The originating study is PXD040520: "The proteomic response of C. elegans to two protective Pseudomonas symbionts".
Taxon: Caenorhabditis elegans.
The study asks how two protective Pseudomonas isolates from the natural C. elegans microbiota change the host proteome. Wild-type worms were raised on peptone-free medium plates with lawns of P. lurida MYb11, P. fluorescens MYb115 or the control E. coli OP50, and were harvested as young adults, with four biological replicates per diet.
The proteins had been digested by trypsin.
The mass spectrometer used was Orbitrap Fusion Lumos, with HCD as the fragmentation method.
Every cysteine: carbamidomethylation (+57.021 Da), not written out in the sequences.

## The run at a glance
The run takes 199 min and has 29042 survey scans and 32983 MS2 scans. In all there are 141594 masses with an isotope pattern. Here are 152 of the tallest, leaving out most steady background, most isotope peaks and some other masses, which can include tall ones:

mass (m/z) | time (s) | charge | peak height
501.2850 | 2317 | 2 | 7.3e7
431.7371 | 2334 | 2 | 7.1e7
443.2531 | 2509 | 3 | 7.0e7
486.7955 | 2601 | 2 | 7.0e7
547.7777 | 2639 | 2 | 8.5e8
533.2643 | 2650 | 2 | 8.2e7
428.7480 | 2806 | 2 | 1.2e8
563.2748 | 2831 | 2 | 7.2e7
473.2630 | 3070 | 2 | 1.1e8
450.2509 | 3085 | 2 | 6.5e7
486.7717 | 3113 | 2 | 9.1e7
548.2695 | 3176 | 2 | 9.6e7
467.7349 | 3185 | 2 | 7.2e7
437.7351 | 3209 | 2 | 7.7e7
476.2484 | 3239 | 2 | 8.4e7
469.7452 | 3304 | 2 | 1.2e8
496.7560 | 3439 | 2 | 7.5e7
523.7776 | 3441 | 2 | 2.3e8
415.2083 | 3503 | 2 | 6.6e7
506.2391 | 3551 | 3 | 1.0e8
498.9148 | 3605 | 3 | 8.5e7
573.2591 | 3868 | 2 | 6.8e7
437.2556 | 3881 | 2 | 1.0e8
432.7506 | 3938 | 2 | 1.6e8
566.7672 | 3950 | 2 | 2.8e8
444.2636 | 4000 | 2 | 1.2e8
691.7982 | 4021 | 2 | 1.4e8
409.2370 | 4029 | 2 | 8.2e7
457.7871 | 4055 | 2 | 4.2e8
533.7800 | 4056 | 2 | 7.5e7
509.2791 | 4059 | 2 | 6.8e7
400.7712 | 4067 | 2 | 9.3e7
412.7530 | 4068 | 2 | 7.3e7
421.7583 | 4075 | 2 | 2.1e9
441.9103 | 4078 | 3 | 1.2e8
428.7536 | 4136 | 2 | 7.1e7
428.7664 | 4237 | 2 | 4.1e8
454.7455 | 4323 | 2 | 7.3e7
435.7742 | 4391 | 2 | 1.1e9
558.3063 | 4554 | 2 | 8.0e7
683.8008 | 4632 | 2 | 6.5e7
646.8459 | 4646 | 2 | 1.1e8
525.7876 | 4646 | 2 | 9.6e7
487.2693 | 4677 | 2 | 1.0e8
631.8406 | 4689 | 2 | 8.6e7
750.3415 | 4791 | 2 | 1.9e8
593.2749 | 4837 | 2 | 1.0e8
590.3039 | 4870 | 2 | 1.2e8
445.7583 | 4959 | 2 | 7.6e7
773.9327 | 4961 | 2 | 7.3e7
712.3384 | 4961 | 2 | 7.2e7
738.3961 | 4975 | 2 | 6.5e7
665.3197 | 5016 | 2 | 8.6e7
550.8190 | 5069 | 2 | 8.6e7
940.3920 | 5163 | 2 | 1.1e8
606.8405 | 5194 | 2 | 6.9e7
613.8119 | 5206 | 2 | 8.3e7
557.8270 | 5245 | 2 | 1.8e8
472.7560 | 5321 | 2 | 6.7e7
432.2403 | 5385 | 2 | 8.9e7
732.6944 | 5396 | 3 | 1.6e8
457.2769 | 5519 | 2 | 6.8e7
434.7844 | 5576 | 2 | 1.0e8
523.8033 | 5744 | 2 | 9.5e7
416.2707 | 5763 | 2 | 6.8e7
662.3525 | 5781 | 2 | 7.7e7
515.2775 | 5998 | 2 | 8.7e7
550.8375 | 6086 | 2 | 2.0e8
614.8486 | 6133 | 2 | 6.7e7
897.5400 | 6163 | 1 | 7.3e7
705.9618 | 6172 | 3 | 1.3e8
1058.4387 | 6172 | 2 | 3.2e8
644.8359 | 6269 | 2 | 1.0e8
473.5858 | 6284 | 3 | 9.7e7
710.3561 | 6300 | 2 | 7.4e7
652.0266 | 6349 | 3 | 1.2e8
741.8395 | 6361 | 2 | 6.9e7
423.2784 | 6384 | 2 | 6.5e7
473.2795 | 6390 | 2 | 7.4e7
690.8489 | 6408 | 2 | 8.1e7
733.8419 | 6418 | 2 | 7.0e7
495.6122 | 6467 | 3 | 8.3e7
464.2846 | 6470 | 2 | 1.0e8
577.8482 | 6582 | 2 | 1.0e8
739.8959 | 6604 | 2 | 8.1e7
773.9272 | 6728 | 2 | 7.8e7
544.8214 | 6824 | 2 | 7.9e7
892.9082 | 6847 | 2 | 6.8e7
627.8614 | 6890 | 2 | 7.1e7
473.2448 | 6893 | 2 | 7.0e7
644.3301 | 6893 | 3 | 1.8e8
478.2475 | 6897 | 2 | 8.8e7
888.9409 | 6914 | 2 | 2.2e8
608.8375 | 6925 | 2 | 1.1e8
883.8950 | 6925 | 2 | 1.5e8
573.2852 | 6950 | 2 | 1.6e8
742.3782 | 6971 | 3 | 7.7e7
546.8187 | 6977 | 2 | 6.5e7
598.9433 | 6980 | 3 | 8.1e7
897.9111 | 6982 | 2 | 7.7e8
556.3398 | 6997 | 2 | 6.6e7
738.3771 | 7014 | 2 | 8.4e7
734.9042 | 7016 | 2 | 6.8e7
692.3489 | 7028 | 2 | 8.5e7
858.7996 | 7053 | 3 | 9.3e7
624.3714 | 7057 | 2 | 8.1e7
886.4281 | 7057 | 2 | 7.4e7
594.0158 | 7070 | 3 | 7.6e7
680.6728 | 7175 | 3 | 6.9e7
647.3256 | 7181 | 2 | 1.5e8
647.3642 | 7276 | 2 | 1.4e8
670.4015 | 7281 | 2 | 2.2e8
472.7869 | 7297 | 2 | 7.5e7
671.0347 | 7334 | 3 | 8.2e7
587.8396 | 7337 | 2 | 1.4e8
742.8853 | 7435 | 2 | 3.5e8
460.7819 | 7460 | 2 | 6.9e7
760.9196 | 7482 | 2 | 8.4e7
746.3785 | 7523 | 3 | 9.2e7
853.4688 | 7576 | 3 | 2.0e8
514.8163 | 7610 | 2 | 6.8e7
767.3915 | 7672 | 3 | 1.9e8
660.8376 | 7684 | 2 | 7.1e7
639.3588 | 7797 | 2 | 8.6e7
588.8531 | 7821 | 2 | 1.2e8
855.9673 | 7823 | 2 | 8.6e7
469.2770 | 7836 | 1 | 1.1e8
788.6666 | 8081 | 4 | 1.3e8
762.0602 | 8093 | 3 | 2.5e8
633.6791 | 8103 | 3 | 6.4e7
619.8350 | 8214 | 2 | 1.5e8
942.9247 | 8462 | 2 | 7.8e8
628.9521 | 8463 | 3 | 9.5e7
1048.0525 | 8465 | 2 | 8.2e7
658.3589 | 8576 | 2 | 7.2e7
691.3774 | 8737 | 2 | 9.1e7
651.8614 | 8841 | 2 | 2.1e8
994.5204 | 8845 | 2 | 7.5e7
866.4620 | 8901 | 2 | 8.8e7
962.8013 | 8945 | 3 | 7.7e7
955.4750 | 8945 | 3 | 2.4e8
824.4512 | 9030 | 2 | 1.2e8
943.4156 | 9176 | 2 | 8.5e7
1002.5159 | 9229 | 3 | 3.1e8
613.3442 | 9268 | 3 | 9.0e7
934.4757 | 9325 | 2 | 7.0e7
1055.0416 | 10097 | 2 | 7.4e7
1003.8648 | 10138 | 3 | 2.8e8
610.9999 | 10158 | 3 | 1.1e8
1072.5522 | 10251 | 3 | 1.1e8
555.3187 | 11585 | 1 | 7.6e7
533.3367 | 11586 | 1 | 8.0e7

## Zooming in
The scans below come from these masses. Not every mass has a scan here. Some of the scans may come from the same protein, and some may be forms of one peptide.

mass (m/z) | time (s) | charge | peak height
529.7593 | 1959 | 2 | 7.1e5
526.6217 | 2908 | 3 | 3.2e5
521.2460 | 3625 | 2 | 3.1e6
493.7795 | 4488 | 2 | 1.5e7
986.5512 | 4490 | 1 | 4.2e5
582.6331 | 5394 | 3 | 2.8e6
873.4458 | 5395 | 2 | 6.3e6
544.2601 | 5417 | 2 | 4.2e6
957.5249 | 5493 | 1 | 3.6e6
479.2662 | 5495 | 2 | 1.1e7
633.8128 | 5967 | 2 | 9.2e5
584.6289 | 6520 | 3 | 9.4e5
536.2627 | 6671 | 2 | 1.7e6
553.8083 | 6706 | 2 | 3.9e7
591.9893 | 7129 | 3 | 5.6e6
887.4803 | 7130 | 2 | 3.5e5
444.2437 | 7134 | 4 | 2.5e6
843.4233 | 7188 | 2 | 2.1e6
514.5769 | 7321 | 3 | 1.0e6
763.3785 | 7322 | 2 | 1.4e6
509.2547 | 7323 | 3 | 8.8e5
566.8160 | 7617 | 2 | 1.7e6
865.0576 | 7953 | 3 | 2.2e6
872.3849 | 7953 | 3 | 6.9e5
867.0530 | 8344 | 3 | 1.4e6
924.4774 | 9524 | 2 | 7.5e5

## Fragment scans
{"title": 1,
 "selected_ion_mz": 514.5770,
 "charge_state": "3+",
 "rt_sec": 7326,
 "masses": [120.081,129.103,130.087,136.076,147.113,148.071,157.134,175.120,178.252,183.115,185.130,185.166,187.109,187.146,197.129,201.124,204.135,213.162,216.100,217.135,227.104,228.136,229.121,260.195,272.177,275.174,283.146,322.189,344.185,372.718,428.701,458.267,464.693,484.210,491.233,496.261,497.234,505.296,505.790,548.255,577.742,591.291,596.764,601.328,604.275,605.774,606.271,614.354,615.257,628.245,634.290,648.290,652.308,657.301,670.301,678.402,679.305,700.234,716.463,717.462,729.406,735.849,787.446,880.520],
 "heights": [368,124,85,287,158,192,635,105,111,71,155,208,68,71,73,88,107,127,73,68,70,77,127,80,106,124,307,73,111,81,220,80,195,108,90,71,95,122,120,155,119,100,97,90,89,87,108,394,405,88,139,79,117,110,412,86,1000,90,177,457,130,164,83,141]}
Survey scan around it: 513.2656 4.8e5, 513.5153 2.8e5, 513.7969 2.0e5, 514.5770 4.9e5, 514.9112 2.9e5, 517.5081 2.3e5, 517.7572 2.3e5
Identified fragments:
m/z 147.113: y1 +K
m/z 204.135: y2 +G
m/z 275.174: y3 +A
m/z 614.354: y6 +PEL
m/z 491.233: y9^2 +ITD(+37.95)
m/z 548.255: y10^2 +N
m/z 605.774: y11^2 +D
m/z 679.305: y12^2 +F
m/z 735.849: y13^2 +I
m/z 185.130: b2 +AI
m/z 129.103: y1-18
m/z 130.087: y1-17
m/z 187.109: y2-17
m/z 596.764: y11-18^2
m/z 670.301: y12-18^2
m/z 157.134: a2
m/z 120.081: imm. F
m/z 606.271: y11^2 isotope
Putative IDs:
  AIFDNITDPELAGK plus a calcium ion in place of two protons (+37.947 Da), site not determined (90%)
Source protein: Probable arginine kinase F46H5.3 (F46H5.3, Q10454)

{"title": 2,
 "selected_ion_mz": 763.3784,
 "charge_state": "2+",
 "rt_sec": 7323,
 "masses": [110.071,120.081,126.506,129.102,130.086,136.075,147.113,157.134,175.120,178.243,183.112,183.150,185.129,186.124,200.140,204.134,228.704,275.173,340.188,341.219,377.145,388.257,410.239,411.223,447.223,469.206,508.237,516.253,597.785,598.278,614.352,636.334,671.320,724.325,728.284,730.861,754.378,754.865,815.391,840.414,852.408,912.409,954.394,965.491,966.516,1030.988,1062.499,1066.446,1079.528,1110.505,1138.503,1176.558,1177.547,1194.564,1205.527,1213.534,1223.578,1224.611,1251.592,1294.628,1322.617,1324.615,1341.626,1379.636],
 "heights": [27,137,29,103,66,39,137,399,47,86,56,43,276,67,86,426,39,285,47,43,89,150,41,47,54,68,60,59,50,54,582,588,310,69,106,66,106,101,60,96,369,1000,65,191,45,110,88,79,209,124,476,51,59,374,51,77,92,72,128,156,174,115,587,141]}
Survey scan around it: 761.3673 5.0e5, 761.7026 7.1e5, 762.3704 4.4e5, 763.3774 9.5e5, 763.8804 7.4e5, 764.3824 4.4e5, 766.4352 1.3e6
Compared with scan 1, this peptide measures about 15.97 Da lighter. Recurring here: that scan's b2, y1, y2, y3 and y6. Shifted by that mass, divided by the ion's charge: scan 1's y11^2 to 597.785, y12^2 to 671.320.
Identified fragments:
m/z 147.113: y1 +K
m/z 204.134: y2 +G
m/z 275.173: y3 +A
m/z 388.257: y4 +L
m/z 614.352: y6 +PE
m/z 852.408: y8 +TD(+21.98)
m/z 965.491: y9 +I
m/z 1079.528: y10 +N
m/z 1194.564: y11 +D
m/z 597.785: y11^2
m/z 1341.626: y12 +F
m/z 671.320: y12^2
m/z 185.129: b2 +AI
m/z 447.223: b4 +FD
m/z 912.409: b8
m/z 1138.503: b10 +PE
m/z 1251.592: b11 +L
m/z 1322.617: b12 +A
m/z 1379.636: b13 +G
m/z 129.102: y1-18
m/z 130.086: y1-17
m/z 186.124: y2-18
m/z 1062.499: y10-17
m/z 1176.558: y11-18
m/z 1177.547: y11-17
m/z 1324.615: y12-17
m/z 157.134: a2
m/z 1110.505: a10
m/z 1294.628: a12
m/z 754.378: parent-18^2
m/z 754.865: parent-17^2
m/z 340.188: int PEL
m/z 377.145: int FDN
m/z 411.223: int PELA
m/z 120.081: imm. F
Putative IDs:
  AIFDNITDPELAGK and a sodium ion in place of a proton (+21.982 Da), position not fixed by the fragments (90%)
Source protein: Probable arginine kinase F46H5.3 (F46H5.3, Q10454)

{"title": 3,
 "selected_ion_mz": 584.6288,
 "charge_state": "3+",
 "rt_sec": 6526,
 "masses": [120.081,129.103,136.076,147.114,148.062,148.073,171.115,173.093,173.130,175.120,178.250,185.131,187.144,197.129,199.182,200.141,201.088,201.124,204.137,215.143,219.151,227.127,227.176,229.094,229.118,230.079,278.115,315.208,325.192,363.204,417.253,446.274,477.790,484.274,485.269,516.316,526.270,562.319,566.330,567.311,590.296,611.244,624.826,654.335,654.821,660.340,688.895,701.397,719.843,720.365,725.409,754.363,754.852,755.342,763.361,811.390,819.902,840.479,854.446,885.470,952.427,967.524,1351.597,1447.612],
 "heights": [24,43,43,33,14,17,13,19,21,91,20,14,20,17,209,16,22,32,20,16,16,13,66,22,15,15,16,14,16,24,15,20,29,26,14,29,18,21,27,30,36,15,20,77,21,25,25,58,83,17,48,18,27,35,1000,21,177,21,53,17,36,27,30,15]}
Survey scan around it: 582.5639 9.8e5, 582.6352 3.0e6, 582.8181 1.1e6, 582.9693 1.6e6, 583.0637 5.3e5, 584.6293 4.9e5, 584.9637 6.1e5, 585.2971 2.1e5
Identified fragments:
m/z 175.120: y1 +R
m/z 516.316: y4 +VLE
m/z 701.397: y6 +GQ
m/z 590.296: y11^2
m/z 719.843: y13^2 +MQ
m/z 763.361: y14^2 +S
m/z 819.902: y15^2 +I
m/z 227.176: b2 +II
m/z 952.427: b9
m/z 754.852: y14-17^2
m/z 811.390: y15-17^2
m/z 199.182: a2
m/z 173.130: int IS-28
m/z 201.124: int IS
m/z 229.094: int GGN
Putative IDs:
  IISMQEGGNVGQVLER and a sodium ion in place of a proton (+21.982 Da), position not fixed by the fragments (90%)
Source protein: Probable arginine kinase F46H5.3 (F46H5.3, Q10454)

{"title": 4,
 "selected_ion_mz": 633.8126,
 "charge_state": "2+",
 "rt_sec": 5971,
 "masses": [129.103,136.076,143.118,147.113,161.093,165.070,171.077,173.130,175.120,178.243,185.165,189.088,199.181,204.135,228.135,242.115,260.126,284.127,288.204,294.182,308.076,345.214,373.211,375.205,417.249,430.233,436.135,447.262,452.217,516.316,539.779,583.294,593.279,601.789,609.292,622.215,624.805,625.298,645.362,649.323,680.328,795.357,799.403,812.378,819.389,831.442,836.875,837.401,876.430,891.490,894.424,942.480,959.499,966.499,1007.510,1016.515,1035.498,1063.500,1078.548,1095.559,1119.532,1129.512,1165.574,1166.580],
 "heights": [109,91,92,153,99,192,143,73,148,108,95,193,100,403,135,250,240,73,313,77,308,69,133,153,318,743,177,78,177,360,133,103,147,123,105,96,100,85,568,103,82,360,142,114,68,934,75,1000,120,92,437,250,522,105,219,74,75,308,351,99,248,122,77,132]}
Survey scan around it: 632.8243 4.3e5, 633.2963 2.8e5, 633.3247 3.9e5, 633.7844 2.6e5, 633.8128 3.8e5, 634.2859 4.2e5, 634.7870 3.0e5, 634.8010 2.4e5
Identified fragments:
m/z 147.113: y1 +K
m/z 204.135: y2 +G
m/z 430.233: y4 +PE
m/z 680.328: y6 +LD(+21.98)
m/z 795.357: y7 +D
m/z 894.424: y8 +V
m/z 1007.510: y9 +L
m/z 1078.548: y10 +A
m/z 539.779: y10^2
m/z 1165.574: y11 +S
m/z 583.294: y11^2
m/z 189.088: b2 +TS
m/z 260.126: b3 +A
m/z 373.211: b4 +L
m/z 837.401: b8
m/z 1063.500: b10 +PE
m/z 129.103: y1-18
m/z 171.077: b2-18
m/z 242.115: b3-18
m/z 819.389: b8-18
m/z 161.093: a2
m/z 345.214: a4
m/z 1035.498: a10
m/z 625.298: parent-17^2
m/z 284.127: int PEG
Putative IDs:
  TSALVDLDPEGK plus a sodium ion in place of a proton (+21.982 Da), site not determined (90%)
Source protein: Probable arginine kinase F46H5.3 (F46H5.3, Q10454)

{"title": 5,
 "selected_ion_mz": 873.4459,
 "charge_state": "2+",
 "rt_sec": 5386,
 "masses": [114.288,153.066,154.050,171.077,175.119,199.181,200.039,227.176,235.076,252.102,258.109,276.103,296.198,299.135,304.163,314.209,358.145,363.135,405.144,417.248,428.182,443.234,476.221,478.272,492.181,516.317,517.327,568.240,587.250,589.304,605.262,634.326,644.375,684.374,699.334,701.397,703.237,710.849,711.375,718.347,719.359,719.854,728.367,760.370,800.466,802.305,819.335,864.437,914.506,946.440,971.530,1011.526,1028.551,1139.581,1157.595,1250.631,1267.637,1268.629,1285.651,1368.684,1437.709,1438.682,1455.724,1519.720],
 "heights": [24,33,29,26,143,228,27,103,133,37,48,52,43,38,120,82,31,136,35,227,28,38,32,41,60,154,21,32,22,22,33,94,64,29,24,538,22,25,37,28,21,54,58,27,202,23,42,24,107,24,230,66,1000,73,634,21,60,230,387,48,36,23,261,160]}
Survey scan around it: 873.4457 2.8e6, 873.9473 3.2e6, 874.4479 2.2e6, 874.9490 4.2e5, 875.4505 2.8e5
Compared with scan 3, this peptide measures about 5.99 Da lighter. The peaks in common include scan 3's b2, y1, y4 and y6. Shifted by that mass, divided by the ion's charge: scan 3's b9 to 946.440, y14^2 to 760.370.
Identified fragments:
m/z 175.119: y1 +R
m/z 304.163: y2 +E
m/z 417.248: y3 +L
m/z 516.317: y4 +V
m/z 644.375: y5 +Q
m/z 701.397: y6 +G
m/z 800.466: y7 +V
m/z 914.506: y8 +N
m/z 971.530: y9 +G
m/z 1028.551: y10 +G
m/z 1157.595: y11 +E
m/z 1285.651: y12 +Q
m/z 1519.720: y14 +SM(+15.99)
m/z 760.370: y14^2
m/z 227.176: b2 +II
m/z 314.209: b3 +S
m/z 589.304: b5 +M(+15.99)Q
m/z 718.347: b6 +E
m/z 946.440: b9 +GGN
m/z 684.374: y6-17
m/z 1011.526: y10-17
m/z 1139.581: y11-18
m/z 1267.637: y12-18
m/z 1268.629: y12-17
m/z 634.326: y12-18^2
m/z 1368.684: y13-64
m/z 1455.724: y14-64
m/z 728.367: y14-64^2
m/z 296.198: b3-18
m/z 443.234: b4-18
m/z 711.375: b7-64
m/z 199.181: a2
m/z 864.437: parent-18^2
m/z 235.076: int SM(+15.99)
m/z 258.109: int QE
m/z 276.103: int M(+15.99)Q
m/z 363.135: int SM(+15.99)Q
m/z 405.144: int M(+15.99)QE
m/z 476.221: int ISM(+15.99)Q
m/z 492.181: int SM(+15.99)QE
Putative IDs:
  IISM(+15.99)QEGGNVGQVLER (99%)
Source protein: Probable arginine kinase F46H5.3 (F46H5.3, Q10454)

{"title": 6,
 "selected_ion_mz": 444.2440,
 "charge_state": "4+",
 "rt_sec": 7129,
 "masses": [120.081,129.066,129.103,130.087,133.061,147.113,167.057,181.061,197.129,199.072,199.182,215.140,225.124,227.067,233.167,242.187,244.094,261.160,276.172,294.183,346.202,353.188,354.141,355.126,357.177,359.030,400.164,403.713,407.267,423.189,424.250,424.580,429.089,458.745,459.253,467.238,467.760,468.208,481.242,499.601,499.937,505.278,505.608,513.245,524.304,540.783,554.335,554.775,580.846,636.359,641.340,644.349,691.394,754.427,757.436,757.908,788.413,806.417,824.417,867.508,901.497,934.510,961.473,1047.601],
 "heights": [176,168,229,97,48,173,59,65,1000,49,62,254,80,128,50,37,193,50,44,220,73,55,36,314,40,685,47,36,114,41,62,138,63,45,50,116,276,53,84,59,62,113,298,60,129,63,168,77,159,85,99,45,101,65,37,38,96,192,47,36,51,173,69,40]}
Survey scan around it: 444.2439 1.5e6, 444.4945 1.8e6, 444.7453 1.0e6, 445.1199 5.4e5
Identified fragments:
m/z 147.113: y1 +K
m/z 294.183: y2 +F
m/z 407.267: y3 +L
m/z 554.335: y4 +F
m/z 691.394: y5 +H
m/z 346.202: y5^2
m/z 806.417: y6 +D
m/z 403.713: y6^2
m/z 934.510: y7 +K
m/z 467.760: y7^2
m/z 1047.601: y8 +I
m/z 524.304: y8^2
m/z 580.846: y9^2 +L
m/z 129.103: y1-18
m/z 130.087: y1-17
m/z 276.172: y2-18
m/z 788.413: y6-18
m/z 459.253: y7-17^2
m/z 636.359: y10-17^2
m/z 757.908: y12-17^2
m/z 225.124: b2-18
m/z 353.188: b3-18
m/z 468.208: b4-18
m/z 215.140: a2
m/z 357.177: int IQD
m/z 400.164: int DHF
m/z 513.245: int DHFL
m/z 120.081: imm. F
Putative IDs:
  EIQDQLIKDHFLFK (99%)
Source protein: Probable arginine kinase F46H5.3 (F46H5.3, Q10454)

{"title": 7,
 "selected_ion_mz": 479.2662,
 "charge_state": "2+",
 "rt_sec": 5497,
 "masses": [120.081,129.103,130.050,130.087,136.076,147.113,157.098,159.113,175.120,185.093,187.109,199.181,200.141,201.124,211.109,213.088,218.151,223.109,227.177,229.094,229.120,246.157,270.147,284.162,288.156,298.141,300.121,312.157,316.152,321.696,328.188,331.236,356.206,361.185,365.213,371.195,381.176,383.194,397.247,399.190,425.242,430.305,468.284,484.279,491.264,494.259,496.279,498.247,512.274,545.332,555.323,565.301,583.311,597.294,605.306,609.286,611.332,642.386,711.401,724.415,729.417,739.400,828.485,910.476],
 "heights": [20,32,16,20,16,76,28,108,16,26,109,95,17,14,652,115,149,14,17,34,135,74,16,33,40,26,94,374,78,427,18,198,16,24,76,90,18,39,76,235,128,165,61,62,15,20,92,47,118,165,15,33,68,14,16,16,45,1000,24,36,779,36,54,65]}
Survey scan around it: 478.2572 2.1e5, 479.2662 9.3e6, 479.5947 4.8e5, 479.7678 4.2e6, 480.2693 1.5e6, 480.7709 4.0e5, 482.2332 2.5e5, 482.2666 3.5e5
Identified fragments:
m/z 147.113: y1 +K
m/z 218.151: y2 +A
m/z 331.236: y3 +I
m/z 430.305: y4 +V
m/z 545.332: y5 +D
m/z 642.386: y6 +P
m/z 321.696: y6^2
m/z 729.417: y7 +S
m/z 365.213: y7^2
m/z 828.485: y8 +V
m/z 130.050: b1 +(+42.01)-S
m/z 229.120: b2 +V
m/z 316.152: b3 +S
m/z 129.103: y1-18
m/z 130.087: y1-17
m/z 200.141: y2-18
m/z 711.401: y7-18
m/z 356.206: y7-18^2
m/z 211.109: b2-18
m/z 298.141: b3-18
m/z 609.286: b6-18
m/z 201.124: a2
m/z 288.156: a3
m/z 157.098: int SP-28
m/z 159.113: int VS-28
m/z 185.093: int SP
m/z 187.109: int VS
m/z 213.088: int PD
m/z 284.162: int VSP
m/z 300.121: int SPD
m/z 312.157: int PDV
m/z 328.188: int DVI
m/z 399.190: int VSPD
m/z 425.242: int PDVI
m/z 496.279: int PDVIA
Putative IDs:
  (+42.01)-SVSPDVIAK (99%)
Source protein: Probable arginine kinase F46H5.3 (F46H5.3, Q10454)

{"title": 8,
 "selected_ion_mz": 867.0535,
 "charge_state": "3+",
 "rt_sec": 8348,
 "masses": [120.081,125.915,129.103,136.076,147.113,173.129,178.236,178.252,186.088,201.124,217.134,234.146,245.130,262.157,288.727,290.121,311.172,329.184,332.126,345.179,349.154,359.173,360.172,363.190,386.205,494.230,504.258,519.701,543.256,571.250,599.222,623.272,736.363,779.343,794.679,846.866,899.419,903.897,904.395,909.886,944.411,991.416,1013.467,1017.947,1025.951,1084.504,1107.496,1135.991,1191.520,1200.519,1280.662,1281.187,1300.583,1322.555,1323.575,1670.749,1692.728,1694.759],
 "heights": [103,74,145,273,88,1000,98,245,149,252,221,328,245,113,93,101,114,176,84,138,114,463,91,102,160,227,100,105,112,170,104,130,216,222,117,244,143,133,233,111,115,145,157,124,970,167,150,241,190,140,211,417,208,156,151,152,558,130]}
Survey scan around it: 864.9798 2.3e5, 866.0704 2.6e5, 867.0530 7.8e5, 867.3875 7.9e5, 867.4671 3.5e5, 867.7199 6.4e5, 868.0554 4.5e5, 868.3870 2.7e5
Identified fragments:
m/z 147.113: y1 +K
m/z 234.146: y2 +S
m/z 363.190: y3 +E
m/z 494.230: y4 +M
m/z 623.272: y5 +E
m/z 736.363: y6 +L
m/z 899.419: y7 +Y
m/z 1013.467: y8 +N
m/z 1084.504: y9 +A
m/z 1322.555: y11 +SE(+21.98)
m/z 1692.728: y14 +PCL
m/z 846.866: y14^2
m/z 903.897: y15^2 +N
m/z 1025.951: y17^2 +PF
m/z 1135.991: y19^2 +GY
m/z 201.124: b2 +SL
m/z 329.184: b3 +Q
m/z 386.205: b4 +G
m/z 129.103: y1-18
m/z 345.179: y3-18
m/z 360.172: y6-17^2
m/z 1191.520: y20-17^2
m/z 311.172: b3-18
m/z 173.129: a2
m/z 186.088: int QG
m/z 217.134: int PF-28
m/z 245.130: int PF
m/z 349.154: int QGY
m/z 359.173: int PFN
m/z 120.081: imm. F
m/z 136.076: imm. Y
m/z 904.395: y15^2 isotope
Putative IDs:
  SLQGYPFNPCLSEANYLEMESK and a sodium ion in place of a proton (+21.982 Da), position not fixed by the fragments (90%)
Source protein: Probable arginine kinase F46H5.3 (F46H5.3, Q10454)

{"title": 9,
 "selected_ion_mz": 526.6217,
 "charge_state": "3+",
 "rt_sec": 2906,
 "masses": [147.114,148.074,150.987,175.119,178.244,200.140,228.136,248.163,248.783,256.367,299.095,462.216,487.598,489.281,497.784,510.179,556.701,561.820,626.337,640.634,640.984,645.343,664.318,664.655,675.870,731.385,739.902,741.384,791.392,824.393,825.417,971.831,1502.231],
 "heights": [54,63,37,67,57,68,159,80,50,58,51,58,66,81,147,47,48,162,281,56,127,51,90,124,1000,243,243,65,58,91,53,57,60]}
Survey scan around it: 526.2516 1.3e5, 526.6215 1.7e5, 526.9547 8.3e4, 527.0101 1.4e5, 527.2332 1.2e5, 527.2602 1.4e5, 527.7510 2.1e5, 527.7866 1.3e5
Identified fragments:
m/z 175.119: y1 +R
m/z 497.784: y8^2
m/z 561.820: y9^2 +Q
m/z 626.337: y10^2 +E
m/z 675.870: y11^2 +V
m/z 739.902: y12^2 +Q
m/z 228.136: b2 +VQ
m/z 731.385: y12-17^2
m/z 200.140: a2
Putative IDs:
  VQVEQPRPIQNNR (99%)
Source protein: GPI inositol-deacylase (pgap-1, Q22561)

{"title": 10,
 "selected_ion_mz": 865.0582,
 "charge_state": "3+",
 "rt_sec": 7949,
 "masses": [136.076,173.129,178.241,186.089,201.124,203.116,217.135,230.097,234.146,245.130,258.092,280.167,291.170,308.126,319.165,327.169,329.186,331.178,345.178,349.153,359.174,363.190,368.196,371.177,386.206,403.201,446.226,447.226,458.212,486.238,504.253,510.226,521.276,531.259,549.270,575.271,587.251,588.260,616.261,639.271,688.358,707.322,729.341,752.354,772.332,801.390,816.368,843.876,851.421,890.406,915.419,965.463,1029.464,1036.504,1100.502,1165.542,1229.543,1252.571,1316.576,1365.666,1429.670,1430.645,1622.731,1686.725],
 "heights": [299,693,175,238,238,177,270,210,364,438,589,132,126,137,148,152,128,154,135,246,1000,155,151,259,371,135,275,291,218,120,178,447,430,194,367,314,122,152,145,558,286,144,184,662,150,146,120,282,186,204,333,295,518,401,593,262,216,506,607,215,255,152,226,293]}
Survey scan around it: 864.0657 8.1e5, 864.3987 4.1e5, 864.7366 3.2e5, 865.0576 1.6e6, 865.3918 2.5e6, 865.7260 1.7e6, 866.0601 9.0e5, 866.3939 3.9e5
Compared with scan 8, the neutral mass is about 5.99 Da lighter. The peaks in common include scan 8's b2, b3, b4, y2 and y3. Shifted by that mass, divided by the ion's charge: scan 8's y11 to 1316.576, y14^2 to 843.876.
Identified fragments:
m/z 234.146: y2 +SK
m/z 363.190: y3 +E
m/z 510.226: y4 +M(+15.99)
m/z 639.271: y5 +E
m/z 752.354: y6 +L
m/z 915.419: y7 +Y
m/z 458.212: y7^2
m/z 1029.464: y8 +N
m/z 1100.502: y9 +A
m/z 1229.543: y10 +E
m/z 1316.576: y11 +S
m/z 1429.670: y12 +L
m/z 843.876: y14^2 +PC
m/z 201.124: b2 +SL
m/z 329.186: b3 +Q
m/z 386.206: b4 +G
m/z 549.270: b5 +Y
m/z 345.178: y3-18
m/z 446.226: y4-64
m/z 575.271: y5-64
m/z 688.358: y6-64
m/z 851.421: y7-64
m/z 965.463: y8-64
m/z 1036.504: y9-64
m/z 1165.542: y10-64
m/z 1252.571: y11-64
m/z 1365.666: y12-64
m/z 368.196: b4-18
m/z 531.259: b5-18
m/z 890.406: b8-17
m/z 173.129: a2
m/z 521.276: a5
m/z 186.089: int QG
m/z 217.135: int PF-28
m/z 230.097: int PC-28
m/z 245.130: int PF
m/z 258.092: int PC
m/z 349.153: int QGY
m/z 359.174: int PFN
m/z 371.177: int PCL
m/z 587.251: int PCLSE
m/z 616.261: int PFNPC
m/z 729.341: int PFNPCL
m/z 136.076: imm. Y
Putative IDs:
  SLQGYPFNPCLSEANYLEM(+15.99)ESK (99%)
Source protein: Probable arginine kinase F46H5.3 (F46H5.3, Q10454)

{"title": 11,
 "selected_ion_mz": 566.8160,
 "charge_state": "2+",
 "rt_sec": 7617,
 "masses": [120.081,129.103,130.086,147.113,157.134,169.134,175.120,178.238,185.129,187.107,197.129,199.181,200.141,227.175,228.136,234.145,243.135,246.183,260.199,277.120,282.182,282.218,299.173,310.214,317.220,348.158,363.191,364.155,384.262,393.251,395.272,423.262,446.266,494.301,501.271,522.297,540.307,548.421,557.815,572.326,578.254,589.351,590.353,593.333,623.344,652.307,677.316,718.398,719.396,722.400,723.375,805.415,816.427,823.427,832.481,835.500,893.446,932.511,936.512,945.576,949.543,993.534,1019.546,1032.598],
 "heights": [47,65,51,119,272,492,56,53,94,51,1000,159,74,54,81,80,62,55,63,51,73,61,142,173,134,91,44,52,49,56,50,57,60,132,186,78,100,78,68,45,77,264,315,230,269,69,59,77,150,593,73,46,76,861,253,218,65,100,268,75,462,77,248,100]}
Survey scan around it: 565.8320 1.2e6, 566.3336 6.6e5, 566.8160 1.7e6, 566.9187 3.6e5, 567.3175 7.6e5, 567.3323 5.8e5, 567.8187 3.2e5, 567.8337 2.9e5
Identified fragments:
m/z 147.113: y1 +K
m/z 246.183: y2 +V
m/z 317.220: y3 +A
m/z 446.266: y4 +E
m/z 593.333: y5 +F
m/z 823.427: y7 +TE
m/z 936.512: y8 +L
m/z 993.534: y9 +G
m/z 197.129: b2 +(+26.02)-LG
m/z 310.214: b3 +L
m/z 540.307: b5 +TE
m/z 816.427: b7 +FE
m/z 129.103: y1-18
m/z 130.086: y1-17
m/z 805.415: y7-18
m/z 393.251: b4-18
m/z 522.297: b5-18
m/z 169.134: a2
m/z 282.218: a3
m/z 557.815: parent-18^2
m/z 277.120: int EF
m/z 348.158: int FEA
m/z 120.081: imm. F
Putative IDs:
  (+26.02)-LGLTEFEAVK (85%)
Source protein: Probable arginine kinase F46H5.3 (F46H5.3, Q10454)

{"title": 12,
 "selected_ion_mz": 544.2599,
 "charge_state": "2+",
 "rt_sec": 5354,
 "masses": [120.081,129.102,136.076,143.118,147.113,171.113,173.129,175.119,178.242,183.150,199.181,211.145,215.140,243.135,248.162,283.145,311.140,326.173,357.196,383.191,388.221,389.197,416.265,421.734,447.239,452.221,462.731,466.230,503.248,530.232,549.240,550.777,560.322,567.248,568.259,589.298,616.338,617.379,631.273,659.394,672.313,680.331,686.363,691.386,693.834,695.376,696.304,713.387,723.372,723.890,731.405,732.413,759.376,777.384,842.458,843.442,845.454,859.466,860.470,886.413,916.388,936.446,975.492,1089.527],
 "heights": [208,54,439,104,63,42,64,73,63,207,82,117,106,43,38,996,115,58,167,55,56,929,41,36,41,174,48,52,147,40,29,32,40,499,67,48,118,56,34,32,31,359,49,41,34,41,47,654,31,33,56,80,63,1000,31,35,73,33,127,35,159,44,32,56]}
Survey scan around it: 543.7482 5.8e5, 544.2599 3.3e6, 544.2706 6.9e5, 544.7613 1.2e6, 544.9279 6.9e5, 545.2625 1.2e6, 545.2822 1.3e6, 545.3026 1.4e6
Identified fragments:
m/z 147.113: y1 +K
m/z 248.162: y2 +T
m/z 452.221: y4 +GM(+15.99)
m/z 567.248: y5 +D
m/z 680.331: y6 +L
m/z 777.384: y7 +P
m/z 389.197: y7^2
m/z 462.731: y8^2 +F
m/z 311.140: b2 +YF
m/z 129.102: y1-18
m/z 388.221: y4-64
m/z 503.248: y5-64
m/z 549.240: y5-18
m/z 616.338: y6-64
m/z 713.387: y7-64
m/z 759.376: y7-18
m/z 357.196: y7-64^2
m/z 283.145: a2
m/z 183.150: int PL-28
m/z 211.145: int PL
m/z 326.173: int PLD
m/z 530.232: int PLDGM(+15.99)
m/z 120.081: imm. F
m/z 136.076: imm. Y
Putative IDs:
  YFPLDGM(+15.99)TK (99%)
Source protein: Probable arginine kinase F46H5.3 (F46H5.3, Q10454)

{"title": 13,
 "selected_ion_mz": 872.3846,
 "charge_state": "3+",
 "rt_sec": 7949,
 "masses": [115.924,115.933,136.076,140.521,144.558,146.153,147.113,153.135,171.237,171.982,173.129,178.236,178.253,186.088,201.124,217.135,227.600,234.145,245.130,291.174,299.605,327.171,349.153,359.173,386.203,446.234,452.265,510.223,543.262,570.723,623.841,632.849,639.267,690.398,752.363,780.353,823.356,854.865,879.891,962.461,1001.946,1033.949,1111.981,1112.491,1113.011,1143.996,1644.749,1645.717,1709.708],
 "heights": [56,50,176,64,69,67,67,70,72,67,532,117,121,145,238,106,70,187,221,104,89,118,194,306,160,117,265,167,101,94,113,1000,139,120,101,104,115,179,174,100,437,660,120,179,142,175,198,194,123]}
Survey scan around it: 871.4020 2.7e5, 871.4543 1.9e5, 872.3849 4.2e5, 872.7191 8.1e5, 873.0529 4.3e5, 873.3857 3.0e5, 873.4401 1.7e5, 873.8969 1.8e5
Identified fragments:
m/z 147.113: y1 +K
m/z 234.145: y2 +S
m/z 510.223: y4 +M(+15.99)E
m/z 639.267: y5 +E
m/z 752.363: y6 +L
m/z 854.865: y14^2
m/z 1033.949: y17^2 +PFN
m/z 1143.996: y19^2 +GY
m/z 201.124: b2 +SL
m/z 386.203: b4 +QG
m/z 1001.946: y17-64^2
m/z 173.129: a2
m/z 349.153: int QGY
m/z 359.173: int PFN
m/z 136.076: imm. Y
Putative IDs:
  SLQGYPFNPCLSEANYLEM(+15.99)ESK with a sodium ion in place of a proton (+21.982 Da) (unlocalised) (40%)
Source protein: Probable arginine kinase F46H5.3 (F46H5.3, Q10454), if the peptide is right

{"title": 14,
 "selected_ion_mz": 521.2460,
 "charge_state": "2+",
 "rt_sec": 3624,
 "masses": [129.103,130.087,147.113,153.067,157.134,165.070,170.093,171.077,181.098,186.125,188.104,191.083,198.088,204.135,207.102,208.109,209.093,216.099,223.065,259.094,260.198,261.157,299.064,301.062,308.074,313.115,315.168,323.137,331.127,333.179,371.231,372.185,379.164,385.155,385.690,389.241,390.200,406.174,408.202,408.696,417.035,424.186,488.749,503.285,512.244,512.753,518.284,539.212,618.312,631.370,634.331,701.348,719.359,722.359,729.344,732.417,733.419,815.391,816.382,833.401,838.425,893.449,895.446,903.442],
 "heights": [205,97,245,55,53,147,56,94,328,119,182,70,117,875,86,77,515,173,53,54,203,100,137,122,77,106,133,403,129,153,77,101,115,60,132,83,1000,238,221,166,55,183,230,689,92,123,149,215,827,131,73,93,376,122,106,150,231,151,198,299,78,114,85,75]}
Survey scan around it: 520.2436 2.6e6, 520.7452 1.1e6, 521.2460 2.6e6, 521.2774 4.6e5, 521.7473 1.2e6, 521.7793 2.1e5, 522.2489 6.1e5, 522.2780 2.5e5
Identified fragments:
m/z 147.113: y1 +K
m/z 204.135: y2 +G
m/z 333.179: y3 +E
m/z 390.200: y4 +G
m/z 503.285: y5 +L
m/z 618.312: y6 +D
m/z 719.359: y7 +T
m/z 833.401: y8 +N
m/z 209.093: b2 +(-17.03)-QP
m/z 323.137: b3 +N
m/z 424.186: b4 +T
m/z 539.212: b5 +D
m/z 129.103: y1-18
m/z 130.087: y1-17
m/z 186.125: y2-18
m/z 315.168: y3-18
m/z 372.185: y4-18
m/z 701.348: y7-18
m/z 815.391: y8-18
m/z 816.382: y8-17
m/z 408.202: y8-18^2
m/z 408.696: y8-17^2
m/z 191.083: b2-18
m/z 406.174: b4-18
m/z 181.098: a2
m/z 512.244: parent-18^2
m/z 188.104: int NT-28
m/z 198.088: int NT-18
m/z 216.099: int NT
m/z 313.115: int NTD-18
m/z 331.127: int NTD
Putative IDs:
  (-17.03)-QPNTDLGEGK (99%)
Source protein: Probable arginine kinase F46H5.3 (F46H5.3, Q10454)
Apparently also in the isolation window: M(+15.99)CTIEELK, 2+, precursor 520.24. Ions: y2 260.198, b2 308.074, y3 389.241, y4 518.284, y5 631.370, y6 732.417

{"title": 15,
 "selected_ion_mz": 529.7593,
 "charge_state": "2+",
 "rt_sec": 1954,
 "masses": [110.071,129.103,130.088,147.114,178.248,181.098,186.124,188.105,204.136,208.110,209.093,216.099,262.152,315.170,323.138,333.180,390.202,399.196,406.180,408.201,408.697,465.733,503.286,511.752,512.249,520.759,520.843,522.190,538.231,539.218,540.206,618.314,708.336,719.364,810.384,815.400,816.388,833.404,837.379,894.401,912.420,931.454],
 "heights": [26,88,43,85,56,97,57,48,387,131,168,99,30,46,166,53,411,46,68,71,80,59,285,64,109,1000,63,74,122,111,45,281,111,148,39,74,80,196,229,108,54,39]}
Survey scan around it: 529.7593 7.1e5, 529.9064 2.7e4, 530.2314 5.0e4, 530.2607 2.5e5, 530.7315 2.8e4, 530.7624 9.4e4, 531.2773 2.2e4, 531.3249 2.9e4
Against scan 14, this peptide measures about 17.03 Da heavier. Shared peaks include scan 14's y1, y2, y3, y4, y5, y6, y7 and y8.
Identified fragments:
m/z 147.114: y1 +K
m/z 204.136: y2 +G
m/z 333.180: y3 +E
m/z 390.202: y4 +G
m/z 503.286: y5 +L
m/z 618.314: y6 +D
m/z 719.364: y7 +T
m/z 833.404: y8 +N
m/z 465.733: y9^2 +P
m/z 912.420: b9
m/z 129.103: y1-18
m/z 130.088: y1-17
m/z 186.124: y2-18
m/z 315.170: y3-18
m/z 815.400: y8-18
m/z 816.388: y8-17
m/z 408.201: y8-18^2
m/z 408.697: y8-17^2
m/z 208.110: b2-18
m/z 209.093: b2-17
m/z 323.138: b3-17
m/z 538.231: b5-18
m/z 539.218: b5-17
m/z 708.336: b7-18
m/z 837.379: b8-18
m/z 894.401: b9-18
m/z 520.759: parent-18^2
m/z 188.105: int NT-28
m/z 216.099: int NT
Putative IDs:
  QPNTDLGEGK (99%)
Source protein: Probable arginine kinase F46H5.3 (F46H5.3, Q10454)

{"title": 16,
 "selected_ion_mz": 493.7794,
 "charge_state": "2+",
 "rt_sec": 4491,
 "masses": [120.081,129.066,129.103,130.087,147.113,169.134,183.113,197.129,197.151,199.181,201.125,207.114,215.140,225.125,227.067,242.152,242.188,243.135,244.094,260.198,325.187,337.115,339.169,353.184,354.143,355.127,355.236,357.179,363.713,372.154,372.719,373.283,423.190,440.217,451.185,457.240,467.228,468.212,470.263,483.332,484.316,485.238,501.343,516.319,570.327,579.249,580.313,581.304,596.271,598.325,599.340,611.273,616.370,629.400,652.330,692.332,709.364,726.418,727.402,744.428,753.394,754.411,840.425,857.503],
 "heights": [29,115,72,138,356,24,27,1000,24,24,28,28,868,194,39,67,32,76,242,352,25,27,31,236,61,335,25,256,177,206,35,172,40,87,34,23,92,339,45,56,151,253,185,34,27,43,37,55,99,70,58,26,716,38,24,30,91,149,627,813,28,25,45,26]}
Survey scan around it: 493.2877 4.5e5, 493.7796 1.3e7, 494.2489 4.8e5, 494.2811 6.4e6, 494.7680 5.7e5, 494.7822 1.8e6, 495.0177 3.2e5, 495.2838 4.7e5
Identified fragments:
m/z 147.113: y1 +K
m/z 260.198: y2 +I
m/z 373.283: y3 +L
m/z 501.343: y4 +Q
m/z 616.370: y5 +D
m/z 744.428: y6 +Q
m/z 372.719: y6^2
m/z 243.135: b2 +EI
m/z 129.103: y1-18
m/z 130.087: y1-17
m/z 242.188: y2-18
m/z 483.332: y4-18
m/z 484.316: y4-17
m/z 599.340: y5-17
m/z 726.418: y6-18
m/z 727.402: y6-17
m/z 363.713: y6-18^2
m/z 225.125: b2-18
m/z 353.184: b3-18
m/z 468.212: b4-18
m/z 596.271: b5-18
m/z 215.140: a2
m/z 242.152: int IQ
m/z 244.094: int QD
m/z 355.236: int QLI
m/z 357.179: int IQD
m/z 372.154: int QDQ
m/z 470.263: int DQLI
m/z 485.238: int IQDQ
Putative IDs:
  EIQDQLIK (99%)
Source protein: Probable arginine kinase F46H5.3 (F46H5.3, Q10454)

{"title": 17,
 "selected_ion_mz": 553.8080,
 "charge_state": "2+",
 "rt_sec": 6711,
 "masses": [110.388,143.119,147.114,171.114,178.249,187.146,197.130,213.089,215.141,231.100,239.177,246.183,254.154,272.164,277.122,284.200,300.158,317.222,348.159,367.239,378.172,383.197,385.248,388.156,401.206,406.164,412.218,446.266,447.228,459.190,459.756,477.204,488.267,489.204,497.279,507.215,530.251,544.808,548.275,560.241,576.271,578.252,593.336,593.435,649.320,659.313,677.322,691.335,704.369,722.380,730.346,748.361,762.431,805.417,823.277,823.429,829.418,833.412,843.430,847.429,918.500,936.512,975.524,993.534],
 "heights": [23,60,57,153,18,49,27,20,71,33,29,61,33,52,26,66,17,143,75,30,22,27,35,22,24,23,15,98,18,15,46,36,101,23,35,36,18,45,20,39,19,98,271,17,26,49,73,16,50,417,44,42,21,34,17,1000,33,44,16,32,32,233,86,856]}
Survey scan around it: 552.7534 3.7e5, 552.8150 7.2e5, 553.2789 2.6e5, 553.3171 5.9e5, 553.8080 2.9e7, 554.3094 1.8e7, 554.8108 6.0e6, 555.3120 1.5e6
Relative to scan 11, this peptide measures about 26.02 Da lighter. Recurring here: that scan's y1, y2, y3, y4, y5, y7, y8 and y9. Shifted by that mass: that scan's b2 to 171.114, b3 to 284.200.
Identified fragments:
m/z 147.114: y1 +K
m/z 246.183: y2 +V
m/z 317.222: y3 +A
m/z 446.266: y4 +E
m/z 593.336: y5 +F
m/z 722.380: y6 +E
m/z 823.429: y7 +T
m/z 412.218: y7^2
m/z 936.512: y8 +L
m/z 993.534: y9 +G
m/z 171.114: b2 +LG
m/z 284.200: b3 +L
m/z 385.248: b4 +T
m/z 704.369: y6-18
m/z 805.417: y7-18
m/z 918.500: y8-18
m/z 459.756: y8-18^2
m/z 975.524: y9-18
m/z 488.267: y9-18^2
m/z 367.239: b4-18
m/z 843.430: b8-18
m/z 143.119: a2
m/z 544.808: parent-18^2
m/z 187.146: int LT-28
m/z 197.130: int LT-18
m/z 213.089: int TE-18
m/z 215.141: int LT
m/z 231.100: int TE
m/z 254.154: int GLT-18
m/z 272.164: int GLT
m/z 277.122: int EF
m/z 300.158: int EAV
m/z 348.159: int FEA
m/z 378.172: int TEF
m/z 388.156: int EFE-18
m/z 401.206: int GLTE
m/z 406.164: int EFE
m/z 447.228: int FEAV
m/z 477.204: int EFEA
m/z 507.215: int TEFE
Putative IDs:
  LGLTEFEAVK (99%)
Source protein: Probable arginine kinase F46H5.3 (F46H5.3, Q10454)

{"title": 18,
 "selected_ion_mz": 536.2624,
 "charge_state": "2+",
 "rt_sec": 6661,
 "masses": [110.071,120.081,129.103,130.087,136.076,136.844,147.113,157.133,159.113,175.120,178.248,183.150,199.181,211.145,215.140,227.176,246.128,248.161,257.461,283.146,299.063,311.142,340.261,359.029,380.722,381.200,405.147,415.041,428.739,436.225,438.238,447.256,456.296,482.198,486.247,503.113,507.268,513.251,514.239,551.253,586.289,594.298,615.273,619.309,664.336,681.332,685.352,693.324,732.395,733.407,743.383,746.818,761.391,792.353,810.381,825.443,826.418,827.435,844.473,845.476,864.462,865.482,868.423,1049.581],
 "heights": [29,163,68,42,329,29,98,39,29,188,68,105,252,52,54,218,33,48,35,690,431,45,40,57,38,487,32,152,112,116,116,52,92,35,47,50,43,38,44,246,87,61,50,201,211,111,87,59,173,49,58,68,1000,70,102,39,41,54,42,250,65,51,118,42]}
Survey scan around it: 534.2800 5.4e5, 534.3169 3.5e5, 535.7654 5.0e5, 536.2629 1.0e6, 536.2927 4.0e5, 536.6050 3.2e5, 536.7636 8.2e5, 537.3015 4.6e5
Compared with scan 12, this peptide measures about 16.00 Da lighter. Recurring here: that scan's b2, y1 and y2. Shifted by that mass, divided by the ion's charge: scan 12's y4 to 436.225, y5 to 551.253, y6 to 664.336, y7 to 761.391, y7^2 to 381.200.
Identified fragments:
m/z 147.113: y1 +K
m/z 248.161: y2 +T
m/z 436.225: y4 +GM
m/z 551.253: y5 +D
m/z 664.336: y6 +L
m/z 761.391: y7 +P
m/z 381.200: y7^2
m/z 311.142: b2 +YF
m/z 693.324: b6
m/z 129.103: y1-18
m/z 130.087: y1-17
m/z 743.383: y7-18
m/z 283.146: a2
m/z 183.150: int PL-28
m/z 211.145: int PL
m/z 405.147: int DGMT
m/z 514.239: int PLDGM
m/z 120.081: imm. F
m/z 136.076: imm. Y
Putative IDs:
  YFPLDGMTK (99%)
Source protein: Probable arginine kinase F46H5.3 (F46H5.3, Q10454)

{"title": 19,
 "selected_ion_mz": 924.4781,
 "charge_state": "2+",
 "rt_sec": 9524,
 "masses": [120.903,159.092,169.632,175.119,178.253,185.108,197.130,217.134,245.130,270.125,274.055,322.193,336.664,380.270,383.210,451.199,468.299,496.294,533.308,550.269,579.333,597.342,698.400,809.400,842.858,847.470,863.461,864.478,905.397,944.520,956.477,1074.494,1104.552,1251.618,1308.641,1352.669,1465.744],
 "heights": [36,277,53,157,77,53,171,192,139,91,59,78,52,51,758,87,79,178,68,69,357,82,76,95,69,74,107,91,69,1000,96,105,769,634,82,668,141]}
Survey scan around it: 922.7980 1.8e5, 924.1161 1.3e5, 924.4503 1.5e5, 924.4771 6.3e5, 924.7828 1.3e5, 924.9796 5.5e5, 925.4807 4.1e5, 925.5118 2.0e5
Identified fragments:
m/z 175.119: y1 +R
m/z 533.308: y5
m/z 847.470: y8 +SNL
m/z 944.520: y9 +P
m/z 1104.552: y10 +C
m/z 1251.618: y11 +F
m/z 1352.669: y12 +T
m/z 1465.744: y13 +L
m/z 197.130: b2 +(+26.02)-LG
m/z 383.210: b3 +W
m/z 496.294: b4 +L
m/z 597.342: b5 +T
m/z 579.333: b5-18
m/z 468.299: a4
m/z 159.092: imm. W
Putative IDs:
  (+26.02)-LGWLTFCPSNLGTTVR (85%)
Source protein: Probable arginine kinase F46H5.3 (F46H5.3, Q10454)

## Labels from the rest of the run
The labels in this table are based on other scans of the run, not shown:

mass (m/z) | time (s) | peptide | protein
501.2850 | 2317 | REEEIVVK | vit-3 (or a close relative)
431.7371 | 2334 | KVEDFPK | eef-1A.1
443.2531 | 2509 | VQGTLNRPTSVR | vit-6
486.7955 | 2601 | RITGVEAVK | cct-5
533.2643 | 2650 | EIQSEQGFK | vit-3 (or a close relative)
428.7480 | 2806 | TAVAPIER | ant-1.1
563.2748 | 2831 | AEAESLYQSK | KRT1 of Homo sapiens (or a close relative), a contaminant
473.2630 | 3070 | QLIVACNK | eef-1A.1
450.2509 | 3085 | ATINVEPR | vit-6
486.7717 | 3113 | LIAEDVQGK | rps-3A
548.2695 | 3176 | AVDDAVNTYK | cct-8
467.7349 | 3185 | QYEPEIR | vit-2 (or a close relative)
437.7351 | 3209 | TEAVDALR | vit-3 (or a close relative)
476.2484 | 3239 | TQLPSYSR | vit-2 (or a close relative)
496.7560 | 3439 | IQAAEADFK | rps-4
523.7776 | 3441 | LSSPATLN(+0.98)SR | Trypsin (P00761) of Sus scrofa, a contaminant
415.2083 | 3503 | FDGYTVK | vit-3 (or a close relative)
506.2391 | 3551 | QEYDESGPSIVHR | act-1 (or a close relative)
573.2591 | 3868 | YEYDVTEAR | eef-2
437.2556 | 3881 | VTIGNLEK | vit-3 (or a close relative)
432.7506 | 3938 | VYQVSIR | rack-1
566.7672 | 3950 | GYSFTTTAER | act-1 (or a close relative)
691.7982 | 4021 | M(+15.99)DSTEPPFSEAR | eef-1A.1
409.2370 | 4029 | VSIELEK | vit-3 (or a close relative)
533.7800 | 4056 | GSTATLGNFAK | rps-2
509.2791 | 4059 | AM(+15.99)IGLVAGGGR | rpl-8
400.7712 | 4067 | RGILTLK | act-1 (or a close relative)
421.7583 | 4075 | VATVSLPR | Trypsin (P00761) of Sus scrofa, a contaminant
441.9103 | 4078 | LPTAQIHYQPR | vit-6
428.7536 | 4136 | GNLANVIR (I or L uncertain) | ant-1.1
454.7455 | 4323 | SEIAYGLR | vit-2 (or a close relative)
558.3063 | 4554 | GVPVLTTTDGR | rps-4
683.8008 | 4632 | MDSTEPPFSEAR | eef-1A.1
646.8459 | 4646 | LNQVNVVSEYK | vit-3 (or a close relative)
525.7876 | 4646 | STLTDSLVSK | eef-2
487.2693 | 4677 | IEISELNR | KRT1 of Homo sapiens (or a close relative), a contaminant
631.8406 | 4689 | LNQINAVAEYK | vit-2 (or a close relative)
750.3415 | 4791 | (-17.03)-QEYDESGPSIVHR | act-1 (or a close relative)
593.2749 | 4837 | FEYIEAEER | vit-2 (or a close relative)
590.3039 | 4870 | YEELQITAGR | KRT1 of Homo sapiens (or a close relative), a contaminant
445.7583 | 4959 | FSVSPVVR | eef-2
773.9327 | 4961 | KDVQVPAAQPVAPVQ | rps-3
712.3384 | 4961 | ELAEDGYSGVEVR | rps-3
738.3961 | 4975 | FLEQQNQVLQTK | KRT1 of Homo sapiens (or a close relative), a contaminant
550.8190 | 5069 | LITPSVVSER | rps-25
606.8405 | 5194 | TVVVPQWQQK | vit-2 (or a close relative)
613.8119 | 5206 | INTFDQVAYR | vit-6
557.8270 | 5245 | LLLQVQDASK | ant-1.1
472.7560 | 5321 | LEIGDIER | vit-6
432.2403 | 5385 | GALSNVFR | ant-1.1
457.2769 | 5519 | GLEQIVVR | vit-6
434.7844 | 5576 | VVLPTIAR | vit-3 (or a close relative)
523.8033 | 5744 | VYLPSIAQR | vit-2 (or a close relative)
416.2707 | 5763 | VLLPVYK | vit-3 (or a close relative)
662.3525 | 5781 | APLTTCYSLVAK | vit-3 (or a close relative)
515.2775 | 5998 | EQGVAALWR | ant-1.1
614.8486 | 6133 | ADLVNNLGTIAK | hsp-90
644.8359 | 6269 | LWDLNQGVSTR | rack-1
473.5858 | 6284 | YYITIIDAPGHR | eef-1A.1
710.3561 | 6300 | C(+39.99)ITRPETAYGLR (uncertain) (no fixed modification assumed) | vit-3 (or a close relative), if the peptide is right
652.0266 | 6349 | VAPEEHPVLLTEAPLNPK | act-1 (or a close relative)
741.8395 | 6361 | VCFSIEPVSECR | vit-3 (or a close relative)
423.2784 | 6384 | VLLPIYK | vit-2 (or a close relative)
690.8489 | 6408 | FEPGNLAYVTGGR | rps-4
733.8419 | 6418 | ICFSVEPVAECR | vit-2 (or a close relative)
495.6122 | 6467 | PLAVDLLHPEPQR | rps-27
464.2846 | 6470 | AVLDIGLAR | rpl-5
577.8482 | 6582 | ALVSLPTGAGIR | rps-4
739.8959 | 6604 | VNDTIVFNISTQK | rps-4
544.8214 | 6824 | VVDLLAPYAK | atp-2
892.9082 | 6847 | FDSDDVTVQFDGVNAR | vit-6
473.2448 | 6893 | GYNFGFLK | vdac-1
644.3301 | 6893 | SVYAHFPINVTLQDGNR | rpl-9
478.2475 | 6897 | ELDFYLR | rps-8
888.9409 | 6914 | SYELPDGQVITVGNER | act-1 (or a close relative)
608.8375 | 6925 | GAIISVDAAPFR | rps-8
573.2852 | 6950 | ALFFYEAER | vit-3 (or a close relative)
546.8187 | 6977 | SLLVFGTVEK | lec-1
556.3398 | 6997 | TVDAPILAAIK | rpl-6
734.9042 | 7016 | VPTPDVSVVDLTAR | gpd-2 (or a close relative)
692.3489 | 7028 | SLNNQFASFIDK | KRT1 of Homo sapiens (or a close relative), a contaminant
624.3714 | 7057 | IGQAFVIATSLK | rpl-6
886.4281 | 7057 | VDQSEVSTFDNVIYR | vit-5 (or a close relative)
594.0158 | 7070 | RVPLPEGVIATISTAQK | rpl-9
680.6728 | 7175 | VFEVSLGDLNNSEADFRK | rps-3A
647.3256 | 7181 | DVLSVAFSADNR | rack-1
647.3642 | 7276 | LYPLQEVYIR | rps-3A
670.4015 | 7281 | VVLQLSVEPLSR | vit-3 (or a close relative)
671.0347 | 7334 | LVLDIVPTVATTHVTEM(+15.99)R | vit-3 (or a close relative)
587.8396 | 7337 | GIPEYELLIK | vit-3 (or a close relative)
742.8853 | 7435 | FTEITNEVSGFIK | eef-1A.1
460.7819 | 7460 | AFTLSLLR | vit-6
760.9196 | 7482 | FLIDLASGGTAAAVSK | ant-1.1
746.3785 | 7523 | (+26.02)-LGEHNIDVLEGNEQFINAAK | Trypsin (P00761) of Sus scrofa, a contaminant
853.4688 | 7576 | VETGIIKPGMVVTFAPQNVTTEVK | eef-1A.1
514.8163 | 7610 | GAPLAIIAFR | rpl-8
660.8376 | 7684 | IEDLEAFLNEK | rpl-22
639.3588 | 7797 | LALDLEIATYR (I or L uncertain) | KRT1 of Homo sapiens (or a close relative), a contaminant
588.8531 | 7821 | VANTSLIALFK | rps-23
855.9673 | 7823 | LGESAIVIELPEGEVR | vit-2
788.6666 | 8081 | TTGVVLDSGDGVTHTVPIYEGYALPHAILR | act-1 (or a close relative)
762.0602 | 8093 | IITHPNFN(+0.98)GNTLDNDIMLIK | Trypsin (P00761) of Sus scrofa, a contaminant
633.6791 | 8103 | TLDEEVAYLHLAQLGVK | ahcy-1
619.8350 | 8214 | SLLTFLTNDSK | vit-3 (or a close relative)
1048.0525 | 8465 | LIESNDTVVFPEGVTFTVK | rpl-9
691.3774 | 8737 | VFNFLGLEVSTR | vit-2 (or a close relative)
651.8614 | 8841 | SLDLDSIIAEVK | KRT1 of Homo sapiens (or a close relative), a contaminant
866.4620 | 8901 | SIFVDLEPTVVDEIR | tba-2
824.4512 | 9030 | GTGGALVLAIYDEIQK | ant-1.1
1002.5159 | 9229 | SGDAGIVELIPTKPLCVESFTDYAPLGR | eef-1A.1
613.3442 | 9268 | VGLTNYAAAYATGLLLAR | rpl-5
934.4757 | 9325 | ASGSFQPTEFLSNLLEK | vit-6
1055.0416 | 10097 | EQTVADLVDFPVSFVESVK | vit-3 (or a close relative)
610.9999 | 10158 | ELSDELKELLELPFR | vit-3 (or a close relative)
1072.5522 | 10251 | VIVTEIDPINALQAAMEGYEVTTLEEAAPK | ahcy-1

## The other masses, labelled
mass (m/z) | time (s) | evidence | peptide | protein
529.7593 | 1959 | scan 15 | QPNTDLGEGK | F46H5.3
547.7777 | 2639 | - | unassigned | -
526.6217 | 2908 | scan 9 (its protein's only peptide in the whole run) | VQVEQPRPIQNNR | pgap-1 (rests on one peptide)
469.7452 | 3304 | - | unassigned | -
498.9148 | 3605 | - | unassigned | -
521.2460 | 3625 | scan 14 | (-17.03)-QPNTDLGEGK | F46H5.3
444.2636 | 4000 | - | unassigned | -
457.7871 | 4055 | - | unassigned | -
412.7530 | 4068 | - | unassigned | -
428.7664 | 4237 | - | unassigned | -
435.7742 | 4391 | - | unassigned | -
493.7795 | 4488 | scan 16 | EIQDQLIK | F46H5.3
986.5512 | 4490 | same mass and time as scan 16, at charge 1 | EIQDQLIK | F46H5.3
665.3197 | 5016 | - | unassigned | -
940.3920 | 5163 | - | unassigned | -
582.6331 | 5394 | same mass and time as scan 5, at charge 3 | IISM(+15.99)QEGGNVGQVLER | F46H5.3
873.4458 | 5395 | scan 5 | IISM(+15.99)QEGGNVGQVLER | F46H5.3
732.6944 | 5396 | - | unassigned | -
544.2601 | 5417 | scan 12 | YFPLDGM(+15.99)TK | F46H5.3
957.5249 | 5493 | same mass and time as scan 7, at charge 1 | (+42.01)-SVSPDVIAK | F46H5.3
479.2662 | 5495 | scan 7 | (+42.01)-SVSPDVIAK | F46H5.3
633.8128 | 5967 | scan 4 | TSALVDLDPEGK, carrying a sodium ion in place of a proton (+21.982 Da) at an undetermined site | F46H5.3
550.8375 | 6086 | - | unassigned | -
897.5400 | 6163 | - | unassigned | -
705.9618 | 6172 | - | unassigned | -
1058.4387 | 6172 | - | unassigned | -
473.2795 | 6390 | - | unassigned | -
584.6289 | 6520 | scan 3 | IISMQEGGNVGQVLER + a sodium ion in place of a proton (+21.982 Da) (site open) | F46H5.3
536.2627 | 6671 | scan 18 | YFPLDGMTK | F46H5.3
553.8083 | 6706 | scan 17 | LGLTEFEAVK | F46H5.3
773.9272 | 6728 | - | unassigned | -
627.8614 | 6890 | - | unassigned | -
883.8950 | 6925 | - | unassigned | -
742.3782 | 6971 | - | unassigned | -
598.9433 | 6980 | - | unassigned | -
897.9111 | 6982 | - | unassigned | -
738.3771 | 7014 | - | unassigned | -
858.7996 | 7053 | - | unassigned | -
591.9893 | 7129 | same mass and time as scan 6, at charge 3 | EIQDQLIKDHFLFK | F46H5.3
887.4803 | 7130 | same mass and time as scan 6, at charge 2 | EIQDQLIKDHFLFK | F46H5.3
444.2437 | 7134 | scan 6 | EIQDQLIKDHFLFK | F46H5.3
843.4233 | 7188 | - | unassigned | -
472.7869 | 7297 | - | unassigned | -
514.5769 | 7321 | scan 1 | AIFDNITDPELAGK + a calcium ion in place of two protons (+37.947 Da) (site open) | F46H5.3
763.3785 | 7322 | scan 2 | AIFDNITDPELAGK plus a sodium ion in place of a proton (+21.982 Da), site not determined | F46H5.3
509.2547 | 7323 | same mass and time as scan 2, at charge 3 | AIFDNITDPELAGK + a sodium ion in place of a proton (+21.982 Da) (site open) | F46H5.3
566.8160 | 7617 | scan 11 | (+26.02)-LGLTEFEAVK | F46H5.3
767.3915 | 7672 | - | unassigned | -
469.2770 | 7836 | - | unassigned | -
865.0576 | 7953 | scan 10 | SLQGYPFNPCLSEANYLEM(+15.99)ESK | F46H5.3
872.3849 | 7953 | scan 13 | SLQGYPFNPCLSEANYLEM(+15.99)ESK with a sodium ion in place of a proton (+21.982 Da); the site is not settled (only a guess) | F46H5.3, if the peptide is right
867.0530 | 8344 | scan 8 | SLQGYPFNPCLSEANYLEMESK with a sodium ion in place of a proton (+21.982 Da); the site is not settled | F46H5.3
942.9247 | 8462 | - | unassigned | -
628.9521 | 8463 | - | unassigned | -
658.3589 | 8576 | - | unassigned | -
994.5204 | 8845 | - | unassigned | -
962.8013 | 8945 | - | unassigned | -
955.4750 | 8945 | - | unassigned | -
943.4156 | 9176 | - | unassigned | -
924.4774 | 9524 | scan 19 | (+26.02)-LGWLTFCPSNLGTTVR | F46H5.3
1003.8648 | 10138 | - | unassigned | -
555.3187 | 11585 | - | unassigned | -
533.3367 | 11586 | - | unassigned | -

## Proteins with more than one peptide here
- Scans 1, 2, 3, 4, 5, 6, 7, 8, 10, 11, 12, 14, 15, 16, 17, 18 and 19: 11 peptides of Probable arginine kinase F46H5.3 (F46H5.3, Q10454). These scans cover residues 39-47, 137-158, 170-191, 194-230, 271-286, 306-321 and 371-380 of its 396 residues. Scan 13 may belong here too.